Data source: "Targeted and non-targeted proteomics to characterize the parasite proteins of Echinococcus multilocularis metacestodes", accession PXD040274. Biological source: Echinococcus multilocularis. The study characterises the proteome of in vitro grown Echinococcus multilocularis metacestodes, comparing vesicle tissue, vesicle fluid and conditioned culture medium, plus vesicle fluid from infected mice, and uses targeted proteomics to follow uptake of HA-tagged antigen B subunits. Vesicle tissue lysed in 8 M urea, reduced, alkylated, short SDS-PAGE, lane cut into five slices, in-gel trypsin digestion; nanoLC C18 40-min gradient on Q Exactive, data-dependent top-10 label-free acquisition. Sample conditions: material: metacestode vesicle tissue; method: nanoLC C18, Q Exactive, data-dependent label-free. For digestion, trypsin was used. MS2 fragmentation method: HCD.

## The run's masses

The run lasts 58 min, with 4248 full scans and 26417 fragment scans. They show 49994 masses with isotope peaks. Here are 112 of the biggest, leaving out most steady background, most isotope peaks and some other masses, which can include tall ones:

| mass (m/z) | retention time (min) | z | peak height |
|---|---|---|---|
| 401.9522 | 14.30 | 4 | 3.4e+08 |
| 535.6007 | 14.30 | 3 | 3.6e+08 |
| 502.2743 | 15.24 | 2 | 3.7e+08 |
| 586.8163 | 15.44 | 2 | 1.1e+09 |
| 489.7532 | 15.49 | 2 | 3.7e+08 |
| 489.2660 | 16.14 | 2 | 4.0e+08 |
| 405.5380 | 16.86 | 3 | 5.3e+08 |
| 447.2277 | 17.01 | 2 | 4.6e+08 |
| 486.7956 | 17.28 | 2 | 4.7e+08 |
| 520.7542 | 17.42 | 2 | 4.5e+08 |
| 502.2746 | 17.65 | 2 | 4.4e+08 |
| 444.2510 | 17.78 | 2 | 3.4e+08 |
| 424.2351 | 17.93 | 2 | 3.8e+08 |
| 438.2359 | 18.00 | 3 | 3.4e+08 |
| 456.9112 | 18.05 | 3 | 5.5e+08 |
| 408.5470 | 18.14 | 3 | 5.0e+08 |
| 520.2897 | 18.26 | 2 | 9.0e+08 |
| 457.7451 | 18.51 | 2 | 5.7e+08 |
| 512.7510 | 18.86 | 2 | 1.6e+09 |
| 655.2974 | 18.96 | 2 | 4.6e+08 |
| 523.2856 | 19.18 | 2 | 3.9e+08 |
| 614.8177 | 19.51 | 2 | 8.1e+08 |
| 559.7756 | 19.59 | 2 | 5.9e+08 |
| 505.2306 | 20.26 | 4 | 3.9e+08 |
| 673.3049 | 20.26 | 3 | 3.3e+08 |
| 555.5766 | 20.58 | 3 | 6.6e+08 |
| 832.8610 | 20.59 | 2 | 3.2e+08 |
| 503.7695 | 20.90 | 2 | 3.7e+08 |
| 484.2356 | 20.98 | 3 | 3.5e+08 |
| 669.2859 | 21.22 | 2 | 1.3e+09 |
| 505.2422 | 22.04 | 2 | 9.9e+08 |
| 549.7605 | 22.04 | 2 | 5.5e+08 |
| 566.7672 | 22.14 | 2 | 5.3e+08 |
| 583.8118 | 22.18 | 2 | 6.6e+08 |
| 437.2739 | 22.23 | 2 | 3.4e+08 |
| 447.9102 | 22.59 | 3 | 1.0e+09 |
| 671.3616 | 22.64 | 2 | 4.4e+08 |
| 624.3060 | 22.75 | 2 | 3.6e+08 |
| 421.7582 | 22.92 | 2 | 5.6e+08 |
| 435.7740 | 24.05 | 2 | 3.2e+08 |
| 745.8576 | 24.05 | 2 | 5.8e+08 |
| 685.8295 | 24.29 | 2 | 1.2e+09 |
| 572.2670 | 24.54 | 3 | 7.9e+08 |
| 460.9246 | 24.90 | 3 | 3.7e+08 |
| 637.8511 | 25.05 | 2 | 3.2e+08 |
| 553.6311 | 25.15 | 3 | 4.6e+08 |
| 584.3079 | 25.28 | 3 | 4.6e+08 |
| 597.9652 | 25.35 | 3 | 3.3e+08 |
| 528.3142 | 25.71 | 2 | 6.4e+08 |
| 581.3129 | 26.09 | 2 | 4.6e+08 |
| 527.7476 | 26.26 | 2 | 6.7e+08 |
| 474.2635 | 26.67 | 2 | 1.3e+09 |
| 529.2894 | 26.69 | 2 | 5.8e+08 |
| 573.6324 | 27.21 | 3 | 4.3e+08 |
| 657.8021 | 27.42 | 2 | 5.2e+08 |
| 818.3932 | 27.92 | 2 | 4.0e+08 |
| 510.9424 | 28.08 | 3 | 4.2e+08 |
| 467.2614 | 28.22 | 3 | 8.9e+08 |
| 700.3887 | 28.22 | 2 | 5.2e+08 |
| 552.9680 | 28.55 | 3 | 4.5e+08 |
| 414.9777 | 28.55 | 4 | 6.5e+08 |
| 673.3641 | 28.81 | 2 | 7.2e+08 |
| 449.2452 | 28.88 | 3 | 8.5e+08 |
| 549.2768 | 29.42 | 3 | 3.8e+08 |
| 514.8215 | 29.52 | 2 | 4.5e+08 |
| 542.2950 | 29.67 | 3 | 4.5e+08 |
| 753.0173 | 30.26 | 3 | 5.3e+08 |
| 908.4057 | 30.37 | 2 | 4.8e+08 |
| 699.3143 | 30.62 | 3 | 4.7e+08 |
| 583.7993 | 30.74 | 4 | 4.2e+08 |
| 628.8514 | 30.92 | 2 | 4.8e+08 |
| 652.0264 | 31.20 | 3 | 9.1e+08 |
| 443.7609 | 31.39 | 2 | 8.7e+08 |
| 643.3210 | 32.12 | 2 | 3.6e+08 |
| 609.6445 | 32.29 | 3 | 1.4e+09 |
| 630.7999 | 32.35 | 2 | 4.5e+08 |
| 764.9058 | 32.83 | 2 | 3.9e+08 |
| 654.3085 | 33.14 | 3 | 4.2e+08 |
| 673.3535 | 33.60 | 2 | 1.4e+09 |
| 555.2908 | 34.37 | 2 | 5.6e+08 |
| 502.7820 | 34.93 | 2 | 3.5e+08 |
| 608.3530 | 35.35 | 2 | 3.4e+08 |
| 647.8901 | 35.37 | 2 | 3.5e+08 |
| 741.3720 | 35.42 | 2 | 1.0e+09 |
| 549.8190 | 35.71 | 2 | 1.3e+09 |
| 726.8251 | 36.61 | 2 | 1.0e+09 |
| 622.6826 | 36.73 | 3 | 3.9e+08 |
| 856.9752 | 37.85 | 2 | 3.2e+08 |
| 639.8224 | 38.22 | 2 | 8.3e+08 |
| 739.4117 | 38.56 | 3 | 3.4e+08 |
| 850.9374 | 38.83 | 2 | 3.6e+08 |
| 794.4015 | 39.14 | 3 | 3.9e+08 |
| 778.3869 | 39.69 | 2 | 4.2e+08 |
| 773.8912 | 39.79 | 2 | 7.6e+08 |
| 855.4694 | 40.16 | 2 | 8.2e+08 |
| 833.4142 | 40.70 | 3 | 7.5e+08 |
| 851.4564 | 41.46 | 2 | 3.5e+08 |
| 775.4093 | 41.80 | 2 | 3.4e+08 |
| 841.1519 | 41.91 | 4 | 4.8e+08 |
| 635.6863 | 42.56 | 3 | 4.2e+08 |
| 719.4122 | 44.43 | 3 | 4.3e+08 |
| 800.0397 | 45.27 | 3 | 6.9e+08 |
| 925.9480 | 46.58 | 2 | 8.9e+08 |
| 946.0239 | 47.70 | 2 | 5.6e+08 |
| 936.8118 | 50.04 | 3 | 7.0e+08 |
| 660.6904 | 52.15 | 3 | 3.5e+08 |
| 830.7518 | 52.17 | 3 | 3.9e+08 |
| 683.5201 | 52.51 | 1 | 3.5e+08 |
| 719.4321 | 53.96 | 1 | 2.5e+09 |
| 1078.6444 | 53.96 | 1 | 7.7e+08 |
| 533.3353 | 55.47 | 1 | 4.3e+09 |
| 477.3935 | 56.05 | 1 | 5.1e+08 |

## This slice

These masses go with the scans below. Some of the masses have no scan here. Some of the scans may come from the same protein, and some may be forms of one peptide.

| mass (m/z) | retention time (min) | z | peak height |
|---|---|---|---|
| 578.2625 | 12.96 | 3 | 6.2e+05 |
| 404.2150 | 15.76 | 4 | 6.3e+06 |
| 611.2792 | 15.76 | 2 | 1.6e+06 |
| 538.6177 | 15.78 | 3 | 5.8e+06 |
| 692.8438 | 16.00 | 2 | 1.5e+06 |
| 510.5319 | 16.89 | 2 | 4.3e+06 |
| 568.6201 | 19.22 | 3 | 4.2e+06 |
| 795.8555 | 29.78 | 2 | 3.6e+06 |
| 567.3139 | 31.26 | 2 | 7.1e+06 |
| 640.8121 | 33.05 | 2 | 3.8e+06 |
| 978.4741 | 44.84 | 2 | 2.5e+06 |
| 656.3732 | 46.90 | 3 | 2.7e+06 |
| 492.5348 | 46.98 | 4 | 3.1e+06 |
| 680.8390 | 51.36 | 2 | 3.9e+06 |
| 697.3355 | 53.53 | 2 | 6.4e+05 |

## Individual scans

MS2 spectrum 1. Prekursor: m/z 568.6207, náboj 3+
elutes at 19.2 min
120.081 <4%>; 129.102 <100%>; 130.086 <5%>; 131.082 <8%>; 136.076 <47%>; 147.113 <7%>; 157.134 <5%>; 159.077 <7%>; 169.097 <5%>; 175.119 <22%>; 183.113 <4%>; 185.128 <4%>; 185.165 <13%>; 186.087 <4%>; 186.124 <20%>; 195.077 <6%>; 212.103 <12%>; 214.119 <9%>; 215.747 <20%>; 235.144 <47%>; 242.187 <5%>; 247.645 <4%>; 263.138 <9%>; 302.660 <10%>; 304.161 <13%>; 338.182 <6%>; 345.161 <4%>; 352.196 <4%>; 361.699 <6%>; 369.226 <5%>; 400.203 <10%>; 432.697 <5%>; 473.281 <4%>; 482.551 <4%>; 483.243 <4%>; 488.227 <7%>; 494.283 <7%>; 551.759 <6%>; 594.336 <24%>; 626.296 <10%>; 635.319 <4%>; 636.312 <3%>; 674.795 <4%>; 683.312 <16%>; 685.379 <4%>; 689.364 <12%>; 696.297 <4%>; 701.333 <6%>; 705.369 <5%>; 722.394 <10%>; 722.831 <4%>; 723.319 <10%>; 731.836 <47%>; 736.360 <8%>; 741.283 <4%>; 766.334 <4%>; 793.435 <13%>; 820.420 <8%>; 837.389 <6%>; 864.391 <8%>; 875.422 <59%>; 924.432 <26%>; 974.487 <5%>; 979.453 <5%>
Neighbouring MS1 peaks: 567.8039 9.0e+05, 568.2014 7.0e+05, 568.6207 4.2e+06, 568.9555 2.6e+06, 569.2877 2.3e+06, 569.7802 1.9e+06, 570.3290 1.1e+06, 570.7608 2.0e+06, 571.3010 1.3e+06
Interpretation: LKPNDGNGADLDRYR (99%)
Explained peaks: 136.08 is imm. Y, 175.12 is y(1), 242.19 is b(2), 247.65 is y(3)^2, 304.16 is b(6)-H2O^2, 338.18 is y(2), 361.70 is y(5)^2, 483.24 is y(8)^2, 488.23 is y(13)^3, 494.28 is y(3), 674.80 is y(12)-NH3^2, 683.31 is y(12)^2, 705.37 is y(5)-NH3, 722.39 is y(5), 722.83 is y(13)-H2O^2, 723.32 is y(13)-NH3^2, 731.84 is y(13)^2

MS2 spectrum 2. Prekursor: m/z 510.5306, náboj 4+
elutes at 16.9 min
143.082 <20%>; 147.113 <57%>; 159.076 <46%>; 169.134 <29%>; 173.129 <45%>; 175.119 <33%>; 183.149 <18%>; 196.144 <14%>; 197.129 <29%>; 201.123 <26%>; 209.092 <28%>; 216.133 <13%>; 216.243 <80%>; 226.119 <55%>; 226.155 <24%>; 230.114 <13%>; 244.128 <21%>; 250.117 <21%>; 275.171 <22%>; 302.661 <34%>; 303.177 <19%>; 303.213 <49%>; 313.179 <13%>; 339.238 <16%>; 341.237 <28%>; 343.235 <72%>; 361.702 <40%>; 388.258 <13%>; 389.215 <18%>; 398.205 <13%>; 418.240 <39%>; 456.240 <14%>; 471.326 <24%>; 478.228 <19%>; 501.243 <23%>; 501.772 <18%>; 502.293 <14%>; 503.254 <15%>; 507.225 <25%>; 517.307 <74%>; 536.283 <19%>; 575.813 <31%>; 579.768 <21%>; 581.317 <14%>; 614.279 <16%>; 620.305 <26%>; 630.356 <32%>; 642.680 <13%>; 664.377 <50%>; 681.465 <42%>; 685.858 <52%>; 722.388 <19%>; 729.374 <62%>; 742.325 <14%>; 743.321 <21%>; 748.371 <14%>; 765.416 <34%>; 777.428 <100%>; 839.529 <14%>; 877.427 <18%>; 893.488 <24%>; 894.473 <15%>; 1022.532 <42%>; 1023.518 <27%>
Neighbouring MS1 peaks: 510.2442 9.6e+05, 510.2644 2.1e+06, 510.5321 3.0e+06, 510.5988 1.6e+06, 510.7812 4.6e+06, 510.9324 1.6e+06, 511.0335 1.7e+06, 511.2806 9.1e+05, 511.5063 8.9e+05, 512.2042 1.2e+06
Interpretation: LSPKGDEESKESAPIKPVK (90%)
Explained peaks: 147.11 is y(1), 173.13 is a(2), 201.12 is b(2), 341.24 is y(6)^2, 343.24 is y(3), 471.33 is y(4), 581.32 is y(16)^3, 642.68 is y(18)^3, 681.47 is y(6), 839.53 is y(8)
Probably co-isolated: ASGYKEQTFVDRK [z=3] - 159.08 is b(2), 303.21 is y(2), 418.24 is y(3), 517.31 is y(4), 664.38 is y(5), 893.49 is y(7), 1022.53 is y(8)

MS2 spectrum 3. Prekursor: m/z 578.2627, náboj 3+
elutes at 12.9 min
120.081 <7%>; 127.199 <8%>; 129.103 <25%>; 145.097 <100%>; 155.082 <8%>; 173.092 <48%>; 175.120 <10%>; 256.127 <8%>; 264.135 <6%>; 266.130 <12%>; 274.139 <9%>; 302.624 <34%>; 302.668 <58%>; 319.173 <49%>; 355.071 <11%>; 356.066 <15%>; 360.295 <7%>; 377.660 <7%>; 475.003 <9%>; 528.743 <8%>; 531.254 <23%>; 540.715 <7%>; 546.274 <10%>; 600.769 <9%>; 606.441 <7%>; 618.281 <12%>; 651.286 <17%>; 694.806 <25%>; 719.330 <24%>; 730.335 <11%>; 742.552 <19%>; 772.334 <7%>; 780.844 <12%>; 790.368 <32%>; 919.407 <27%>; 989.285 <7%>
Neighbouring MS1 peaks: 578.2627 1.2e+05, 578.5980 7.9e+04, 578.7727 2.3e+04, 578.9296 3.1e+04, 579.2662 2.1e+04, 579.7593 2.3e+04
Interpretation: TATASTGSHEATSPDGSR (99%)
Explained peaks: 145.10 is a(2), 155.08 is b(2)-H2O, 173.09 is b(2), 175.12 is y(1), 256.13 is b(3)-H2O, 266.13 is y(5)^2, 274.14 is b(3), 319.17 is y(3), 528.74 is y(10)^2, 531.25 is y(5), 600.77 is y(12)^2, 618.28 is y(6), 651.29 is y(13)^2, 694.81 is y(14)^2, 719.33 is y(7), 730.34 is y(15)^2, 772.33 is y(16)-NH3^2, 780.84 is y(16)^2, 790.37 is y(8), 919.41 is y(9)

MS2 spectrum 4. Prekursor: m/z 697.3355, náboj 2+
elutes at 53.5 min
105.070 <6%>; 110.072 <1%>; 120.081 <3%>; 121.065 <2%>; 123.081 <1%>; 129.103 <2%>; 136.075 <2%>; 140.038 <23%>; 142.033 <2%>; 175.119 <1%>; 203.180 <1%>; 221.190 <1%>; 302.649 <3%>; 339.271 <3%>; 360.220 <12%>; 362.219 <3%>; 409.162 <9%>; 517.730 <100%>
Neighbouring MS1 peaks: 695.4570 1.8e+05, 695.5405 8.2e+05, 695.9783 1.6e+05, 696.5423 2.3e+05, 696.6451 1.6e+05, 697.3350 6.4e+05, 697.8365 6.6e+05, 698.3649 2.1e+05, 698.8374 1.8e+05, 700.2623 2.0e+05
Interpretation: unassigned

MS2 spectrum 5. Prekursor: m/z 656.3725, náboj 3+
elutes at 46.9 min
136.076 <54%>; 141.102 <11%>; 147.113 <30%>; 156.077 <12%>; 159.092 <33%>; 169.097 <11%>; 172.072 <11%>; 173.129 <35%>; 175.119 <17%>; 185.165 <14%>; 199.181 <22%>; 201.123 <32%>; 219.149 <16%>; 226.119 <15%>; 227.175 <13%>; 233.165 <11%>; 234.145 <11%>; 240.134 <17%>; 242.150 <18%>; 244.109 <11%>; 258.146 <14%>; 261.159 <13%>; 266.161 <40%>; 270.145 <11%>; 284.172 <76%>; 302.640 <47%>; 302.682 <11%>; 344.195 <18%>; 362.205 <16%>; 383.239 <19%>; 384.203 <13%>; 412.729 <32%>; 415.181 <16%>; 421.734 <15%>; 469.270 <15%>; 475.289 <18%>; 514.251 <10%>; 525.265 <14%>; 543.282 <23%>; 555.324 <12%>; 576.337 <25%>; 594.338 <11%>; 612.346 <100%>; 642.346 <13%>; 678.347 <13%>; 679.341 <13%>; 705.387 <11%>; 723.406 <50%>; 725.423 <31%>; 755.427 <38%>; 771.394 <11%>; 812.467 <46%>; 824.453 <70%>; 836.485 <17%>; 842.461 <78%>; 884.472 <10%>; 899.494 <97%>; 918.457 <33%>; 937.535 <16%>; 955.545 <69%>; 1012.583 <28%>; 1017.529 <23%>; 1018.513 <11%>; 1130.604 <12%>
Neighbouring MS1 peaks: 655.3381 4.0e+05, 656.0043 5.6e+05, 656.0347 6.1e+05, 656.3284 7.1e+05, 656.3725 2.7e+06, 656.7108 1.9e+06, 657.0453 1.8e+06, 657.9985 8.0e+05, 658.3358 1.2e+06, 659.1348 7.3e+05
Interpretation: KLDADLVSILSSLGATVHK (90%)
Explained peaks: 147.11 is y(1), 173.13 is internal-SI-CO, 199.18 is internal-IL-CO, 201.12 is internal-SI, 227.18 is internal-IL, 240.13 is internal-SLG-H2O, 242.15 is internal-LGA, 258.15 is internal-SLG, 266.16 is y(2)-H2O, 284.17 is y(2), 383.24 is y(3), 412.73 is b(8)-H2O^2, 415.18 is internal-LDAD, 421.73 is b(8)^2, 469.27 is b(9)-H2O^2, 525.27 is b(5)-H2O, 543.28 is b(5), 555.32 is y(5), 594.34 is y(6)-H2O, 612.35 is y(6), 725.42 is y(7), 755.43 is b(7), 812.47 is y(8), 824.45 is b(8)-H2O, 842.46 is b(8), 899.49 is y(9), 937.54 is b(9)-H2O, 955.55 is b(9), 1012.58 is y(10)
Probably co-isolated: FVEKGDLEVLLFTLQSK [z=3] - 234.15 is y(2), 362.21 is y(3), 475.29 is y(4), 576.34 is y(5), 723.41 is y(6), 836.49 is y(7), 918.46 is b(8), 1017.53 is b(9), 1130.60 is b(10)

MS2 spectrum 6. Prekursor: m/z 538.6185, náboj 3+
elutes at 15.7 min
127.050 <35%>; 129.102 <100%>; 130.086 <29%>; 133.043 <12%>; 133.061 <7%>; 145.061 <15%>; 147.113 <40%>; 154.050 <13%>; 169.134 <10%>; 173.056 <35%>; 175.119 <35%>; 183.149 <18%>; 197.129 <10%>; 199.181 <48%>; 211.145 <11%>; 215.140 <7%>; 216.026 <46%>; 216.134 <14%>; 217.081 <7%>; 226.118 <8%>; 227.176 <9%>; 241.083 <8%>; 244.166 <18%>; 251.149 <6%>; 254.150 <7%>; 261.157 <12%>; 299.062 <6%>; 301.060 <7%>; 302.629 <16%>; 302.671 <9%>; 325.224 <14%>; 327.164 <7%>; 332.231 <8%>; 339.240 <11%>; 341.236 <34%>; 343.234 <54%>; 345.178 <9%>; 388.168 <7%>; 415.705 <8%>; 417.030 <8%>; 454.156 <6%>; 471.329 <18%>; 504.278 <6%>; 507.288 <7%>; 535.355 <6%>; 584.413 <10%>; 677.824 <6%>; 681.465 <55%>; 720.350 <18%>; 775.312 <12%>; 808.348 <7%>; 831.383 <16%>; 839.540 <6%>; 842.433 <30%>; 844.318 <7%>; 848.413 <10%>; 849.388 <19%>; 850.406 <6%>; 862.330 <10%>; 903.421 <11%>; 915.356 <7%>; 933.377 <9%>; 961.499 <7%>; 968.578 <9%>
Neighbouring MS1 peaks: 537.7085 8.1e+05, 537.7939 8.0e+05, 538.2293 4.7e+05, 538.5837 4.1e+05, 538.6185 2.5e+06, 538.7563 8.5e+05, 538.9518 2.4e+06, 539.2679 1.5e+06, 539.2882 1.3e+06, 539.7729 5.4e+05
Compared with scan 2, the neutral mass is about 425.26 Da lighter. The peaks in common include that scan's y(1), y(3), y(4), y(6), y(6)^2 and y(8).
Interpretation: GDEESKESAPIKPVK (99%)
Explained peaks: 129.10 is y(1)-H2O, 130.09 is y(1)-NH3, 145.06 is a(2), 147.11 is y(1), 173.06 is b(2), 325.22 is y(3)-H2O, 327.16 is internal-ESK-H2O, 339.24 is internal-PIK, 341.24 is y(6)^2, 343.23 is y(3), 345.18 is internal-ESK, 471.33 is y(4), 584.41 is y(5), 681.47 is y(6), 775.31 is b(7), 839.54 is y(8), 933.38 is b(9), 968.58 is y(9)
Probably co-isolated: ILQSEGSVNK [z=2] - 227.18 is b(2), 261.16 is y(2), 504.28 is y(5), 720.35 is y(7), 848.41 is y(8), 961.50 is y(9)

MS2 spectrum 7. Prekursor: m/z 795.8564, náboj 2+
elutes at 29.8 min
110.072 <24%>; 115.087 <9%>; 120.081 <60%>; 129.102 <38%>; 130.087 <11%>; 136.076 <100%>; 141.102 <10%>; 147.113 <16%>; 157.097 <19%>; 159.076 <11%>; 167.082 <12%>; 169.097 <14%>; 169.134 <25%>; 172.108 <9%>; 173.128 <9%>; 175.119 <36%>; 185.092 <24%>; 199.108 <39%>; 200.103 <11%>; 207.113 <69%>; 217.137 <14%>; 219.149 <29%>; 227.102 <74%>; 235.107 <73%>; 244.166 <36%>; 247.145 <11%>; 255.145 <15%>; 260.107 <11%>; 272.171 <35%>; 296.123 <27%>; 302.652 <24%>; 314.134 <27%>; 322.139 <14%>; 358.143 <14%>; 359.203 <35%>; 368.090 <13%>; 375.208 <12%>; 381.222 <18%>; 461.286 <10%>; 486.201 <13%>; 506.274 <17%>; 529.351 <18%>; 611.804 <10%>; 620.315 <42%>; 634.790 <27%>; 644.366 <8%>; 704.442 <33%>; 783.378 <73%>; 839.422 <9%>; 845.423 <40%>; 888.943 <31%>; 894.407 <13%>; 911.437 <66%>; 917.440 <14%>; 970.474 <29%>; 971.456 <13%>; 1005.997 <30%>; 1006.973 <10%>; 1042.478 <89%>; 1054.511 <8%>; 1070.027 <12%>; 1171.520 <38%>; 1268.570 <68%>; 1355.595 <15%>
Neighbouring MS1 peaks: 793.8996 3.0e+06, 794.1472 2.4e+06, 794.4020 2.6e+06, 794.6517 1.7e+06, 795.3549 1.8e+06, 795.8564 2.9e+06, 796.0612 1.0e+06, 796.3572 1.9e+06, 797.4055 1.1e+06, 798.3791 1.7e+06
Interpretation: YASPEMQYNFSPR as its M+1 isotope (99%)
Explained peaks: 120.08 is imm. F, 136.08 is imm. Y, 157.10 is internal-SP-CO, 159.08 is internal-AS, 167.08 is internal-SP-H2O, 175.12 is y(1), 185.09 is internal-SP, 199.11 is internal-PE-CO, 207.11 is a(2), 227.10 is internal-PE, 235.11 is b(2), 255.15 is y(2)-NH3, 260.11 is internal-MQ, 272.17 is y(2), 296.12 is internal-SPE-H2O, 314.13 is internal-SPE, 322.14 is b(3), 358.14 is internal-PEM, 359.20 is y(3), 486.20 is internal-PEMQ, 506.27 is y(4), 620.32 is y(5), 634.79 is y(10)^2, 783.38 is y(6), 894.41 is y(7)-NH3, 911.44 is y(7), 1042.48 is y(8), 1171.52 is y(9), 1268.57 is y(10), 1355.60 is y(11)

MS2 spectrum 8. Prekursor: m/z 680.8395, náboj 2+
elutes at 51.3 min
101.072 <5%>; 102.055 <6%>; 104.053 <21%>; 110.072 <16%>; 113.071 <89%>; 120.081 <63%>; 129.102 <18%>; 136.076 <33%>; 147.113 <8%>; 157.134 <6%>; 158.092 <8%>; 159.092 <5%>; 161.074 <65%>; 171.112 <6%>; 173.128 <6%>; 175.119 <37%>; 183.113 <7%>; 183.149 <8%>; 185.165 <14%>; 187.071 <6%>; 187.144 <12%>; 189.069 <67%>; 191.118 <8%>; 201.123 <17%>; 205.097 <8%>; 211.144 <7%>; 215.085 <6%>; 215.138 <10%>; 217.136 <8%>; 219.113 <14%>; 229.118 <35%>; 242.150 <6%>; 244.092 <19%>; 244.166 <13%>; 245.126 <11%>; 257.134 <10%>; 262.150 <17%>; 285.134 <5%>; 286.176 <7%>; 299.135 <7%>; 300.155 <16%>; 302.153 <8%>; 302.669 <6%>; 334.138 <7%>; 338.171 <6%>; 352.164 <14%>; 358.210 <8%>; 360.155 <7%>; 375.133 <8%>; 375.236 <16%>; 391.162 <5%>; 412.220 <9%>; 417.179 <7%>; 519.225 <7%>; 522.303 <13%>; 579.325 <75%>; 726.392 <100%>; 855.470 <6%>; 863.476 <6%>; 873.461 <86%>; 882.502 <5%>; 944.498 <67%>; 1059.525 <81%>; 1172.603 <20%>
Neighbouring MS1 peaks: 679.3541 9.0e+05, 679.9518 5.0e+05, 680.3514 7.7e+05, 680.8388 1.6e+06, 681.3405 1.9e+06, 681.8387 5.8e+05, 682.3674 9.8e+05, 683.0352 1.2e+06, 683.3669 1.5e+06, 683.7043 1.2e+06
Interpretation: GMLDAFFGFLSR (99%)
Explained peaks: 104.05 is imm. M, 120.08 is imm. F, 158.09 is y(1)-NH3, 161.07 is a(2), 173.13 is internal-LS-CO, 175.12 is y(1), 183.11 is internal-LS-H2O, 187.07 is internal-DA, 189.07 is b(2), 191.12 is internal-AF-CO, 201.12 is internal-LS, 205.10 is internal-FG, 219.11 is internal-AF, 229.12 is internal-LD, 245.13 is y(2)-NH3, 262.15 is y(2), 300.16 is internal-LDA, 302.15 is b(3), 334.14 is internal-DAF, 352.16 is internal-FFG, 358.21 is y(3)-NH3, 360.16 is internal-MLD, 375.24 is y(3), 417.18 is b(4), 522.30 is y(4), 579.33 is y(5), 726.39 is y(6), 873.46 is y(7), 944.50 is y(8), 1059.53 is y(9), 1172.60 is y(10)

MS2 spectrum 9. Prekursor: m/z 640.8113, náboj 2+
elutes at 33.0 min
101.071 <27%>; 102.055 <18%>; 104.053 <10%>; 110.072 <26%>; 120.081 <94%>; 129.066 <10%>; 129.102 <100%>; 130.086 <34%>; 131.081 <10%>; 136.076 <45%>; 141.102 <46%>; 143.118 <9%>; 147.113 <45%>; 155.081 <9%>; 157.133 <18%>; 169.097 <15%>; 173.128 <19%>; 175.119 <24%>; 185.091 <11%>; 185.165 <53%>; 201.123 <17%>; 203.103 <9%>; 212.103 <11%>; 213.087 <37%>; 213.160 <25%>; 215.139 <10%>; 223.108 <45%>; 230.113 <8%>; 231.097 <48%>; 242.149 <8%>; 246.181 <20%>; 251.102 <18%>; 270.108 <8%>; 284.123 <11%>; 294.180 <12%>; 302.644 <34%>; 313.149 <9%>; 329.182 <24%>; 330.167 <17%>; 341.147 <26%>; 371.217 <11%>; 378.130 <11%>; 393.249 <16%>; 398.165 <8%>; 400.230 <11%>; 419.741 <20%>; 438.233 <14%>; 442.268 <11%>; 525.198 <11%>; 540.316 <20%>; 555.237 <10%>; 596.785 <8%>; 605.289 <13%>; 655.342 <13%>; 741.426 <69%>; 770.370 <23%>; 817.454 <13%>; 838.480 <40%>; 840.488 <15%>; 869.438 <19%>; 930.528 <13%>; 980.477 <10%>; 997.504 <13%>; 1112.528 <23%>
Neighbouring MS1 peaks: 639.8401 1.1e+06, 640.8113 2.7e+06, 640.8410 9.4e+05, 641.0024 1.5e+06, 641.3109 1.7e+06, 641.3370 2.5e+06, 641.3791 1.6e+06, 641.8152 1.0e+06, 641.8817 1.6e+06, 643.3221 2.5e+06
Interpretation: APDQVDDFFVK (99%)
Explained peaks: 101.07 is imm. Q, 120.08 is imm. F, 129.10 is y(1)-H2O, 130.09 is y(1)-NH3, 141.10 is a(2), 147.11 is y(1), 169.10 is b(2), 246.18 is y(2), 284.12 is b(3), 341.15 is internal-PDQ, 378.13 is internal-DDF, 393.25 is y(3), 525.20 is internal-DDFF, 540.32 is y(4), 555.24 is internal-PDQVD, 605.29 is y(10)^2, 655.34 is y(5), 770.37 is y(6), 869.44 is y(7), 980.48 is y(8)-NH3, 997.50 is y(8), 1112.53 is y(9)

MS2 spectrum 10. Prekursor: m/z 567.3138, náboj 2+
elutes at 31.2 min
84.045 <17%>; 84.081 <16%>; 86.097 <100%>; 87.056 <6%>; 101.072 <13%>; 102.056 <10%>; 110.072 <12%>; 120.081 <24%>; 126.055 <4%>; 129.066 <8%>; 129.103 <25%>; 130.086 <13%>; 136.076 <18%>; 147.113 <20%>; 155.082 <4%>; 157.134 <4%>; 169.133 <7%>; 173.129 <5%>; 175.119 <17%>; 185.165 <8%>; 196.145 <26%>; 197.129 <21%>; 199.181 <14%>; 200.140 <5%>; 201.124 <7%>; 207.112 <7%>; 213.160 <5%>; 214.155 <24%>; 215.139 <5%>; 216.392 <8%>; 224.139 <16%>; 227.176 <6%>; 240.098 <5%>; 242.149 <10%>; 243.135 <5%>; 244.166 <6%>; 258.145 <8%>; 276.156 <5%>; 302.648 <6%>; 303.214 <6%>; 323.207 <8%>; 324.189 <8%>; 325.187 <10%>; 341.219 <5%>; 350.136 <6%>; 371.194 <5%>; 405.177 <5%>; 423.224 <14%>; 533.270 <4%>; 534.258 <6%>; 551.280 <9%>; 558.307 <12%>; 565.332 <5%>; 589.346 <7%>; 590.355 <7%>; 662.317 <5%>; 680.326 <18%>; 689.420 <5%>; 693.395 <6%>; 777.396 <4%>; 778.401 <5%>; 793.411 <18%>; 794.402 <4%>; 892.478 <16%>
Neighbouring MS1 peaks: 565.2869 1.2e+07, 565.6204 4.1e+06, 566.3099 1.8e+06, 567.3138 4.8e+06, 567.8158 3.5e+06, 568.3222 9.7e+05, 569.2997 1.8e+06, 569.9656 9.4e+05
Interpretation: QLVLEQFEK (99%)
Explained peaks: 84.05 is imm. E-H2O, 84.08 is imm. K-NH3, 86.10 is imm. L/I, 101.07 is a(1), 102.06 is imm. E, 120.08 is imm. F, 129.10 is y(1)-H2O, 130.09 is y(1)-NH3, 147.11 is y(1), 185.17 is internal-LV-CO, 213.16 is internal-LV, 214.16 is a(2), 215.14 is internal-LE-CO, 224.14 is b(2)-H2O, 242.15 is b(2), 243.14 is internal-LE, 258.15 is y(2)-H2O, 276.16 is y(2), 323.21 is b(3)-H2O, 324.19 is b(3)-NH3, 341.22 is b(3), 371.19 is internal-LEQ, 405.18 is internal-EQF, 423.22 is y(3), 533.27 is y(4)-H2O, 534.26 is y(4)-NH3, 551.28 is y(4), 558.31 is parent-H2O^2, 565.33 is b(5)-H2O, 662.32 is y(5)-H2O, 680.33 is y(5), 693.40 is b(6)-H2O, 793.41 is y(6), 892.48 is y(7)

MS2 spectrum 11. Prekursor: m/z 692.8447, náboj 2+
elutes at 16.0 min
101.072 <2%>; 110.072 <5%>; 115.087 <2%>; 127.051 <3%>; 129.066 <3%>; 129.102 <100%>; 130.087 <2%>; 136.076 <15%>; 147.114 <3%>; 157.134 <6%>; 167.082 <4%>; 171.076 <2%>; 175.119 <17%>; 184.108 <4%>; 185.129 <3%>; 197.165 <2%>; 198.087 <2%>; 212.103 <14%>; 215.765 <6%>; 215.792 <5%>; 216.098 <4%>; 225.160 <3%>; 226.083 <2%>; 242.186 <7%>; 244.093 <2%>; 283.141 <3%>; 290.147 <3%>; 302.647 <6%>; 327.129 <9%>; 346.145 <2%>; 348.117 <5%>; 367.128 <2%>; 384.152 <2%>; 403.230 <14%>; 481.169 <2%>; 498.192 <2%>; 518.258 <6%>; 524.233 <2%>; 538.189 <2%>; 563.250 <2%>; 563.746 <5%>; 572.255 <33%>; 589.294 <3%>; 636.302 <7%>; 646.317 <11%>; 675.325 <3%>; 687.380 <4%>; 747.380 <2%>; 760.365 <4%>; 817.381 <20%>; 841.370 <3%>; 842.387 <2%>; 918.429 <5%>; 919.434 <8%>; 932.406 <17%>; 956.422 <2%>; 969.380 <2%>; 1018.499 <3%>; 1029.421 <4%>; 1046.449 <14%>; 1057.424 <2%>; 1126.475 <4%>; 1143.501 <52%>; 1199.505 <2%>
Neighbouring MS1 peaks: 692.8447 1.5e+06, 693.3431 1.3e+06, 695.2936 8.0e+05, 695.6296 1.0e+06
Against scan 1, this peptide measures about 319.17 Da lighter. Shared peaks include that scan's b(2) and y(1). Moved by the same mass, divided by the ion's charge: that scan's y(5) to 403.23 (y(3) here), y(13)^2 to 572.26 (y(11)^2 here).
Interpretation: LKPNDGNGADLDR (99%)
Explained peaks: 101.07 is internal-GA-CO, 129.07 is internal-GA, 175.12 is y(1), 184.11 is internal-PN-CO, 212.10 is internal-PN, 225.16 is b(2)-NH3, 242.19 is b(2), 244.09 is internal-GAD, 290.15 is y(2), 327.13 is internal-PND, 384.15 is internal-PNDG, 403.23 is y(3), 498.19 is internal-PNDGN, 518.26 is y(4), 563.25 is y(11)-H2O^2, 563.75 is y(11)-NH3^2, 572.26 is y(11)^2, 589.29 is y(5), 636.30 is y(12)^2, 646.32 is y(6), 760.37 is y(7), 817.38 is y(8), 932.41 is y(9), 1029.42 is y(10)-NH3, 1046.45 is y(10), 1126.48 is y(11)-NH3, 1143.50 is y(11)

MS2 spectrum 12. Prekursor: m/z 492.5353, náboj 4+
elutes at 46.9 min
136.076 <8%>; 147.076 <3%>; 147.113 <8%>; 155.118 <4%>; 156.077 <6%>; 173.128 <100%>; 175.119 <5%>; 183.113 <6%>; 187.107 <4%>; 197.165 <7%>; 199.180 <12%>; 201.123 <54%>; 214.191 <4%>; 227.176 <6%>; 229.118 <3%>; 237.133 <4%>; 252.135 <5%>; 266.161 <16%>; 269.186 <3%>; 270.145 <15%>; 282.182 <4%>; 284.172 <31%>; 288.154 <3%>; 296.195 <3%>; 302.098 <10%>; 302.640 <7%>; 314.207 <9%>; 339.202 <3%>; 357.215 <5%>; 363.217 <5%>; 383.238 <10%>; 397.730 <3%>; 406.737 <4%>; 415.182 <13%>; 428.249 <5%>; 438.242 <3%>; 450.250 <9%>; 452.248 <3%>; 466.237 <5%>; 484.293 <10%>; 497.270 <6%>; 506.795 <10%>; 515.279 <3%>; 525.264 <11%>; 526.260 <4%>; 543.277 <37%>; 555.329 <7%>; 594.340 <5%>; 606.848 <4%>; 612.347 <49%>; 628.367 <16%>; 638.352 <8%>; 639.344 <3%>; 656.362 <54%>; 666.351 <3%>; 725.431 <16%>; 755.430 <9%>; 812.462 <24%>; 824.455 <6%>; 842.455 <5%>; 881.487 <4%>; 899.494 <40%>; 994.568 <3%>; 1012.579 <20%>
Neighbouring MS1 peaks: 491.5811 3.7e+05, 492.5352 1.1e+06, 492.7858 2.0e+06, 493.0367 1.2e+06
Same neutral mass as scan 5, in a different charge state and at about the same time. Recurring here: scan 5's y(2), y(3), y(5), y(6), y(7), y(8), y(9) and y(10).
Interpretation: KLDADLVSILSSLGATVHK (99%)
Explained peaks: 147.11 is y(1), 173.13 is internal-SI-CO, 183.11 is internal-SI-H2O, 187.11 is internal-VS, 199.18 is internal-IL-CO, 201.12 is internal-SI, 214.19 is a(2), 227.18 is internal-IL, 229.12 is internal-LD, 237.13 is internal-VH, 266.16 is y(2)-H2O, 270.15 is internal-LSS-H2O, 284.17 is y(2), 288.15 is internal-LSS, 296.20 is internal-SIL-H2O, 302.10 is internal-DAD, 314.21 is internal-SIL, 339.20 is b(3)-H2O, 357.22 is b(3), 363.22 is y(7)^2, 383.24 is y(3), 397.73 is y(8)-H2O^2, 406.74 is y(8)^2, 415.18 is internal-LDAD, 428.25 is b(4), 450.25 is y(9)^2, 484.29 is y(4), 506.80 is y(10)^2, 515.28 is a(5), 525.26 is b(5)-H2O, 543.28 is b(5), 555.33 is y(5), 594.34 is y(6)-H2O, 606.85 is y(12)^2, 612.35 is y(6), 628.37 is a(6), 638.35 is b(6)-H2O, 639.34 is b(6)-NH3, 656.36 is b(6), 725.43 is y(7), 755.43 is b(7), 812.46 is y(8), 824.46 is b(8)-H2O, 842.46 is b(8), 881.49 is y(9)-H2O, 899.49 is y(9), 994.57 is y(10)-H2O, 1012.58 is y(10)

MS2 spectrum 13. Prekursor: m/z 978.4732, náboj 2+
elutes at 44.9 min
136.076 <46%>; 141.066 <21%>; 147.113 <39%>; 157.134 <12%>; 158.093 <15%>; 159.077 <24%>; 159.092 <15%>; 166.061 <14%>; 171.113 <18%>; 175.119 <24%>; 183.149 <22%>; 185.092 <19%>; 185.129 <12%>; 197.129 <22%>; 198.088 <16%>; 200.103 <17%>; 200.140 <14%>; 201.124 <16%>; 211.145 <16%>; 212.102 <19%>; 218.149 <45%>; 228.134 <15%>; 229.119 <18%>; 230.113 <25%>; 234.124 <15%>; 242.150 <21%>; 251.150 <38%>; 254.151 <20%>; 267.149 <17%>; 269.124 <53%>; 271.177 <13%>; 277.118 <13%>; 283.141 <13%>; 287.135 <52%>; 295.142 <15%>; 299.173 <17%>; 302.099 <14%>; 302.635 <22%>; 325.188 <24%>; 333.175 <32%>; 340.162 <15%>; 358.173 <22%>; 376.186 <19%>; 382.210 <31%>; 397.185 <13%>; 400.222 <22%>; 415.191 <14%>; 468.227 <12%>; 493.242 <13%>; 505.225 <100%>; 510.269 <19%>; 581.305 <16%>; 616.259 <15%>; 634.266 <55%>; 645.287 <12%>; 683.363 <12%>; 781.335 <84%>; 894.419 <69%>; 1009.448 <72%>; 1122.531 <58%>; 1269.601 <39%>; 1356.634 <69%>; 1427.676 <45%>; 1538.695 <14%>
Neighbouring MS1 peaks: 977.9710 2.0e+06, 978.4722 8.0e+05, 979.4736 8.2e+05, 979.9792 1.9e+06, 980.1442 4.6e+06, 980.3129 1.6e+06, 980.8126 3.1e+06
Interpretation: GAIGTQASFLDLFEGDDAK as its M+1 isotope (99%)
Explained peaks: 141.07 is internal-GT-H2O, 147.11 is y(1), 157.13 is internal-AI-CO, 159.08 is internal-GT, 171.11 is internal-IG, 185.13 is internal-AI, 200.10 is internal-QA, 200.14 is y(2)-H2O, 201.12 is y(2)-NH3, 212.10 is internal-TQ-H2O, 218.15 is y(2), 229.12 is internal-LD, 230.11 is internal-TQ, 242.15 is b(3), 269.12 is internal-GTQ-H2O, 271.18 is a(4), 277.12 is internal-FE, 287.14 is internal-GTQ, 299.17 is b(4), 302.10 is internal-EGD, 333.18 is y(3), 358.17 is internal-GTQA, 376.19 is internal-FLD, 382.21 is b(5)-H2O, 400.22 is b(5), 505.23 is y(5), 510.27 is b(6)-H2O, 581.31 is b(7)-H2O, 616.26 is y(6)-H2O, 634.27 is y(6), 781.34 is y(7), 894.42 is y(8), 1009.45 is y(9), 1122.53 is y(10), 1269.60 is y(11), 1356.63 is y(12), 1427.68 is y(13), 1538.70 is y(14)-NH3

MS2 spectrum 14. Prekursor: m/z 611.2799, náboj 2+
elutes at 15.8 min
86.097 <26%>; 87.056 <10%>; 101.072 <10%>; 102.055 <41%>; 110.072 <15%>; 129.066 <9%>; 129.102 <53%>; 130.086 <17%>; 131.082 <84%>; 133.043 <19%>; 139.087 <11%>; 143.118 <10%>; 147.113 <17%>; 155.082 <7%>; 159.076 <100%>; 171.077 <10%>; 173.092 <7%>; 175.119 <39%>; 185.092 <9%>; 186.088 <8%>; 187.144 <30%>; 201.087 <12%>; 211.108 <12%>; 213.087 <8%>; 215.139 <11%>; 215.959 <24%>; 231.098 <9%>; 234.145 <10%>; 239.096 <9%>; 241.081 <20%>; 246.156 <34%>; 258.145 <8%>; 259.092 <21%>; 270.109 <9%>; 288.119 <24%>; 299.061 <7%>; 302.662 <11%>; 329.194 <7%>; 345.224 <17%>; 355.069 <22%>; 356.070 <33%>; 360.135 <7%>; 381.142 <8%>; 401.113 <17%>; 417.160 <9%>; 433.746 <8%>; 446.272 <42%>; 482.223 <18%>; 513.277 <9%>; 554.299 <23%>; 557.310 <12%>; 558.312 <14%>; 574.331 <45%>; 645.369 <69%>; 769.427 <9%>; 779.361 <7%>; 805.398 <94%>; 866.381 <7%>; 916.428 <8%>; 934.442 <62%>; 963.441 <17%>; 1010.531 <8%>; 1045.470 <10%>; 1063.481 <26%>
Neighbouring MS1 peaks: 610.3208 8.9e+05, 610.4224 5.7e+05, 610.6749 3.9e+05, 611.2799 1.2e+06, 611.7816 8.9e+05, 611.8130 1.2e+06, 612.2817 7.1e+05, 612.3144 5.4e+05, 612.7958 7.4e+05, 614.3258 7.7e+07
Interpretation: SAEEC(cam)AQTVAR (99%)
Explained peaks: 101.07 is imm. Q, 102.06 is imm. E, 131.08 is a(2), 133.04 is imm. C(cam), 159.08 is b(2), 173.09 is internal-AE-CO, 175.12 is y(1), 201.09 is internal-AE, 231.10 is internal-EE-CO, 241.08 is internal-EE-H2O, 246.16 is y(2), 259.09 is internal-EE, 270.11 is b(3)-H2O, 288.12 is b(3), 345.22 is y(3), 360.14 is internal-C(cam)AQ, 417.16 is b(4), 446.27 is y(4), 574.33 is y(5), 645.37 is y(6), 805.40 is y(7), 916.43 is y(8)-H2O, 934.44 is y(8), 1045.47 is y(9)-H2O, 1063.48 is y(9)

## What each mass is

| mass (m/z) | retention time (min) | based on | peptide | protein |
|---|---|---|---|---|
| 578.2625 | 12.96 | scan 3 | TATASTGSHEATSPDGSR | CLIP associating protein 1 (A0A068YGV2) |
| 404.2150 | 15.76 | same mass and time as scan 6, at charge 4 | GDEESKESAPIKPVK | Nuclear migration protein nudC (A0A068Y2R1) |
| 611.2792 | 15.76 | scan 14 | SAEEC(cam)AQTVAR | CLIP associating protein 1 (A0A068YGV2) |
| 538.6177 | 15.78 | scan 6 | GDEESKESAPIKPVK | Nuclear migration protein nudC (A0A068Y2R1) |
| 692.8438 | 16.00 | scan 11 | LKPNDGNGADLDR | Nuclear migration protein nudC (A0A068Y2R1) |
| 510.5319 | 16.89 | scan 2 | LSPKGDEESKESAPIKPVK | Nuclear migration protein nudC (A0A068Y2R1) |
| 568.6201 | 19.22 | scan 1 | LKPNDGNGADLDRYR | Nuclear migration protein nudC (A0A068Y2R1) |
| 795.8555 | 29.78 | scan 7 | YASPEMQYNFSPR as its M+1 isotope | Adenylosuccinate lyase (A0A087VXG3) |
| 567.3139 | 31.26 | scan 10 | QLVLEQFEK | Nuclear migration protein nudC (A0A068Y2R1) |
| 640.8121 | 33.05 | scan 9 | APDQVDDFFVK | Adenylosuccinate lyase (A0A087VXG3) |
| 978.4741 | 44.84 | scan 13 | GAIGTQASFLDLFEGDDAK as its M+1 isotope | Adenylosuccinate lyase (A0A087VXG3) |
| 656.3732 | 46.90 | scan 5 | KLDADLVSILSSLGATVHK | Adenylosuccinate lyase (A0A087VXG3) |
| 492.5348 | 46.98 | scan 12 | KLDADLVSILSSLGATVHK | Adenylosuccinate lyase (A0A087VXG3) |
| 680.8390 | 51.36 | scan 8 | GMLDAFFGFLSR | Nuclear migration protein nudC (A0A068Y2R1) |
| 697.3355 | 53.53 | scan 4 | unlabelled | - |

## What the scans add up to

- Scans 1, 2, 6, 8, 10 and 11: 6 peptides of Nuclear migration protein nudC (EmuJ_000463400, A0A068Y2R1). These scans cover residues 31-42, 57-65, 140-158 and 176-190 of its 348 residues.
- Scans 3 and 14: 2 peptides of CLIP associating protein 1 (EmuJ_000910700, A0A068YGV2). These scans cover residues 741-758 and 1024-1034 of its 1159 residues.
- Scans 5, 7, 9, 12 and 13: 4 peptides of Adenylosuccinate lyase (EmuJ_000056300, A0A087VXG3). These scans cover residues 14-26, 194-212, 240-258 and 448-458 of its 479 residues.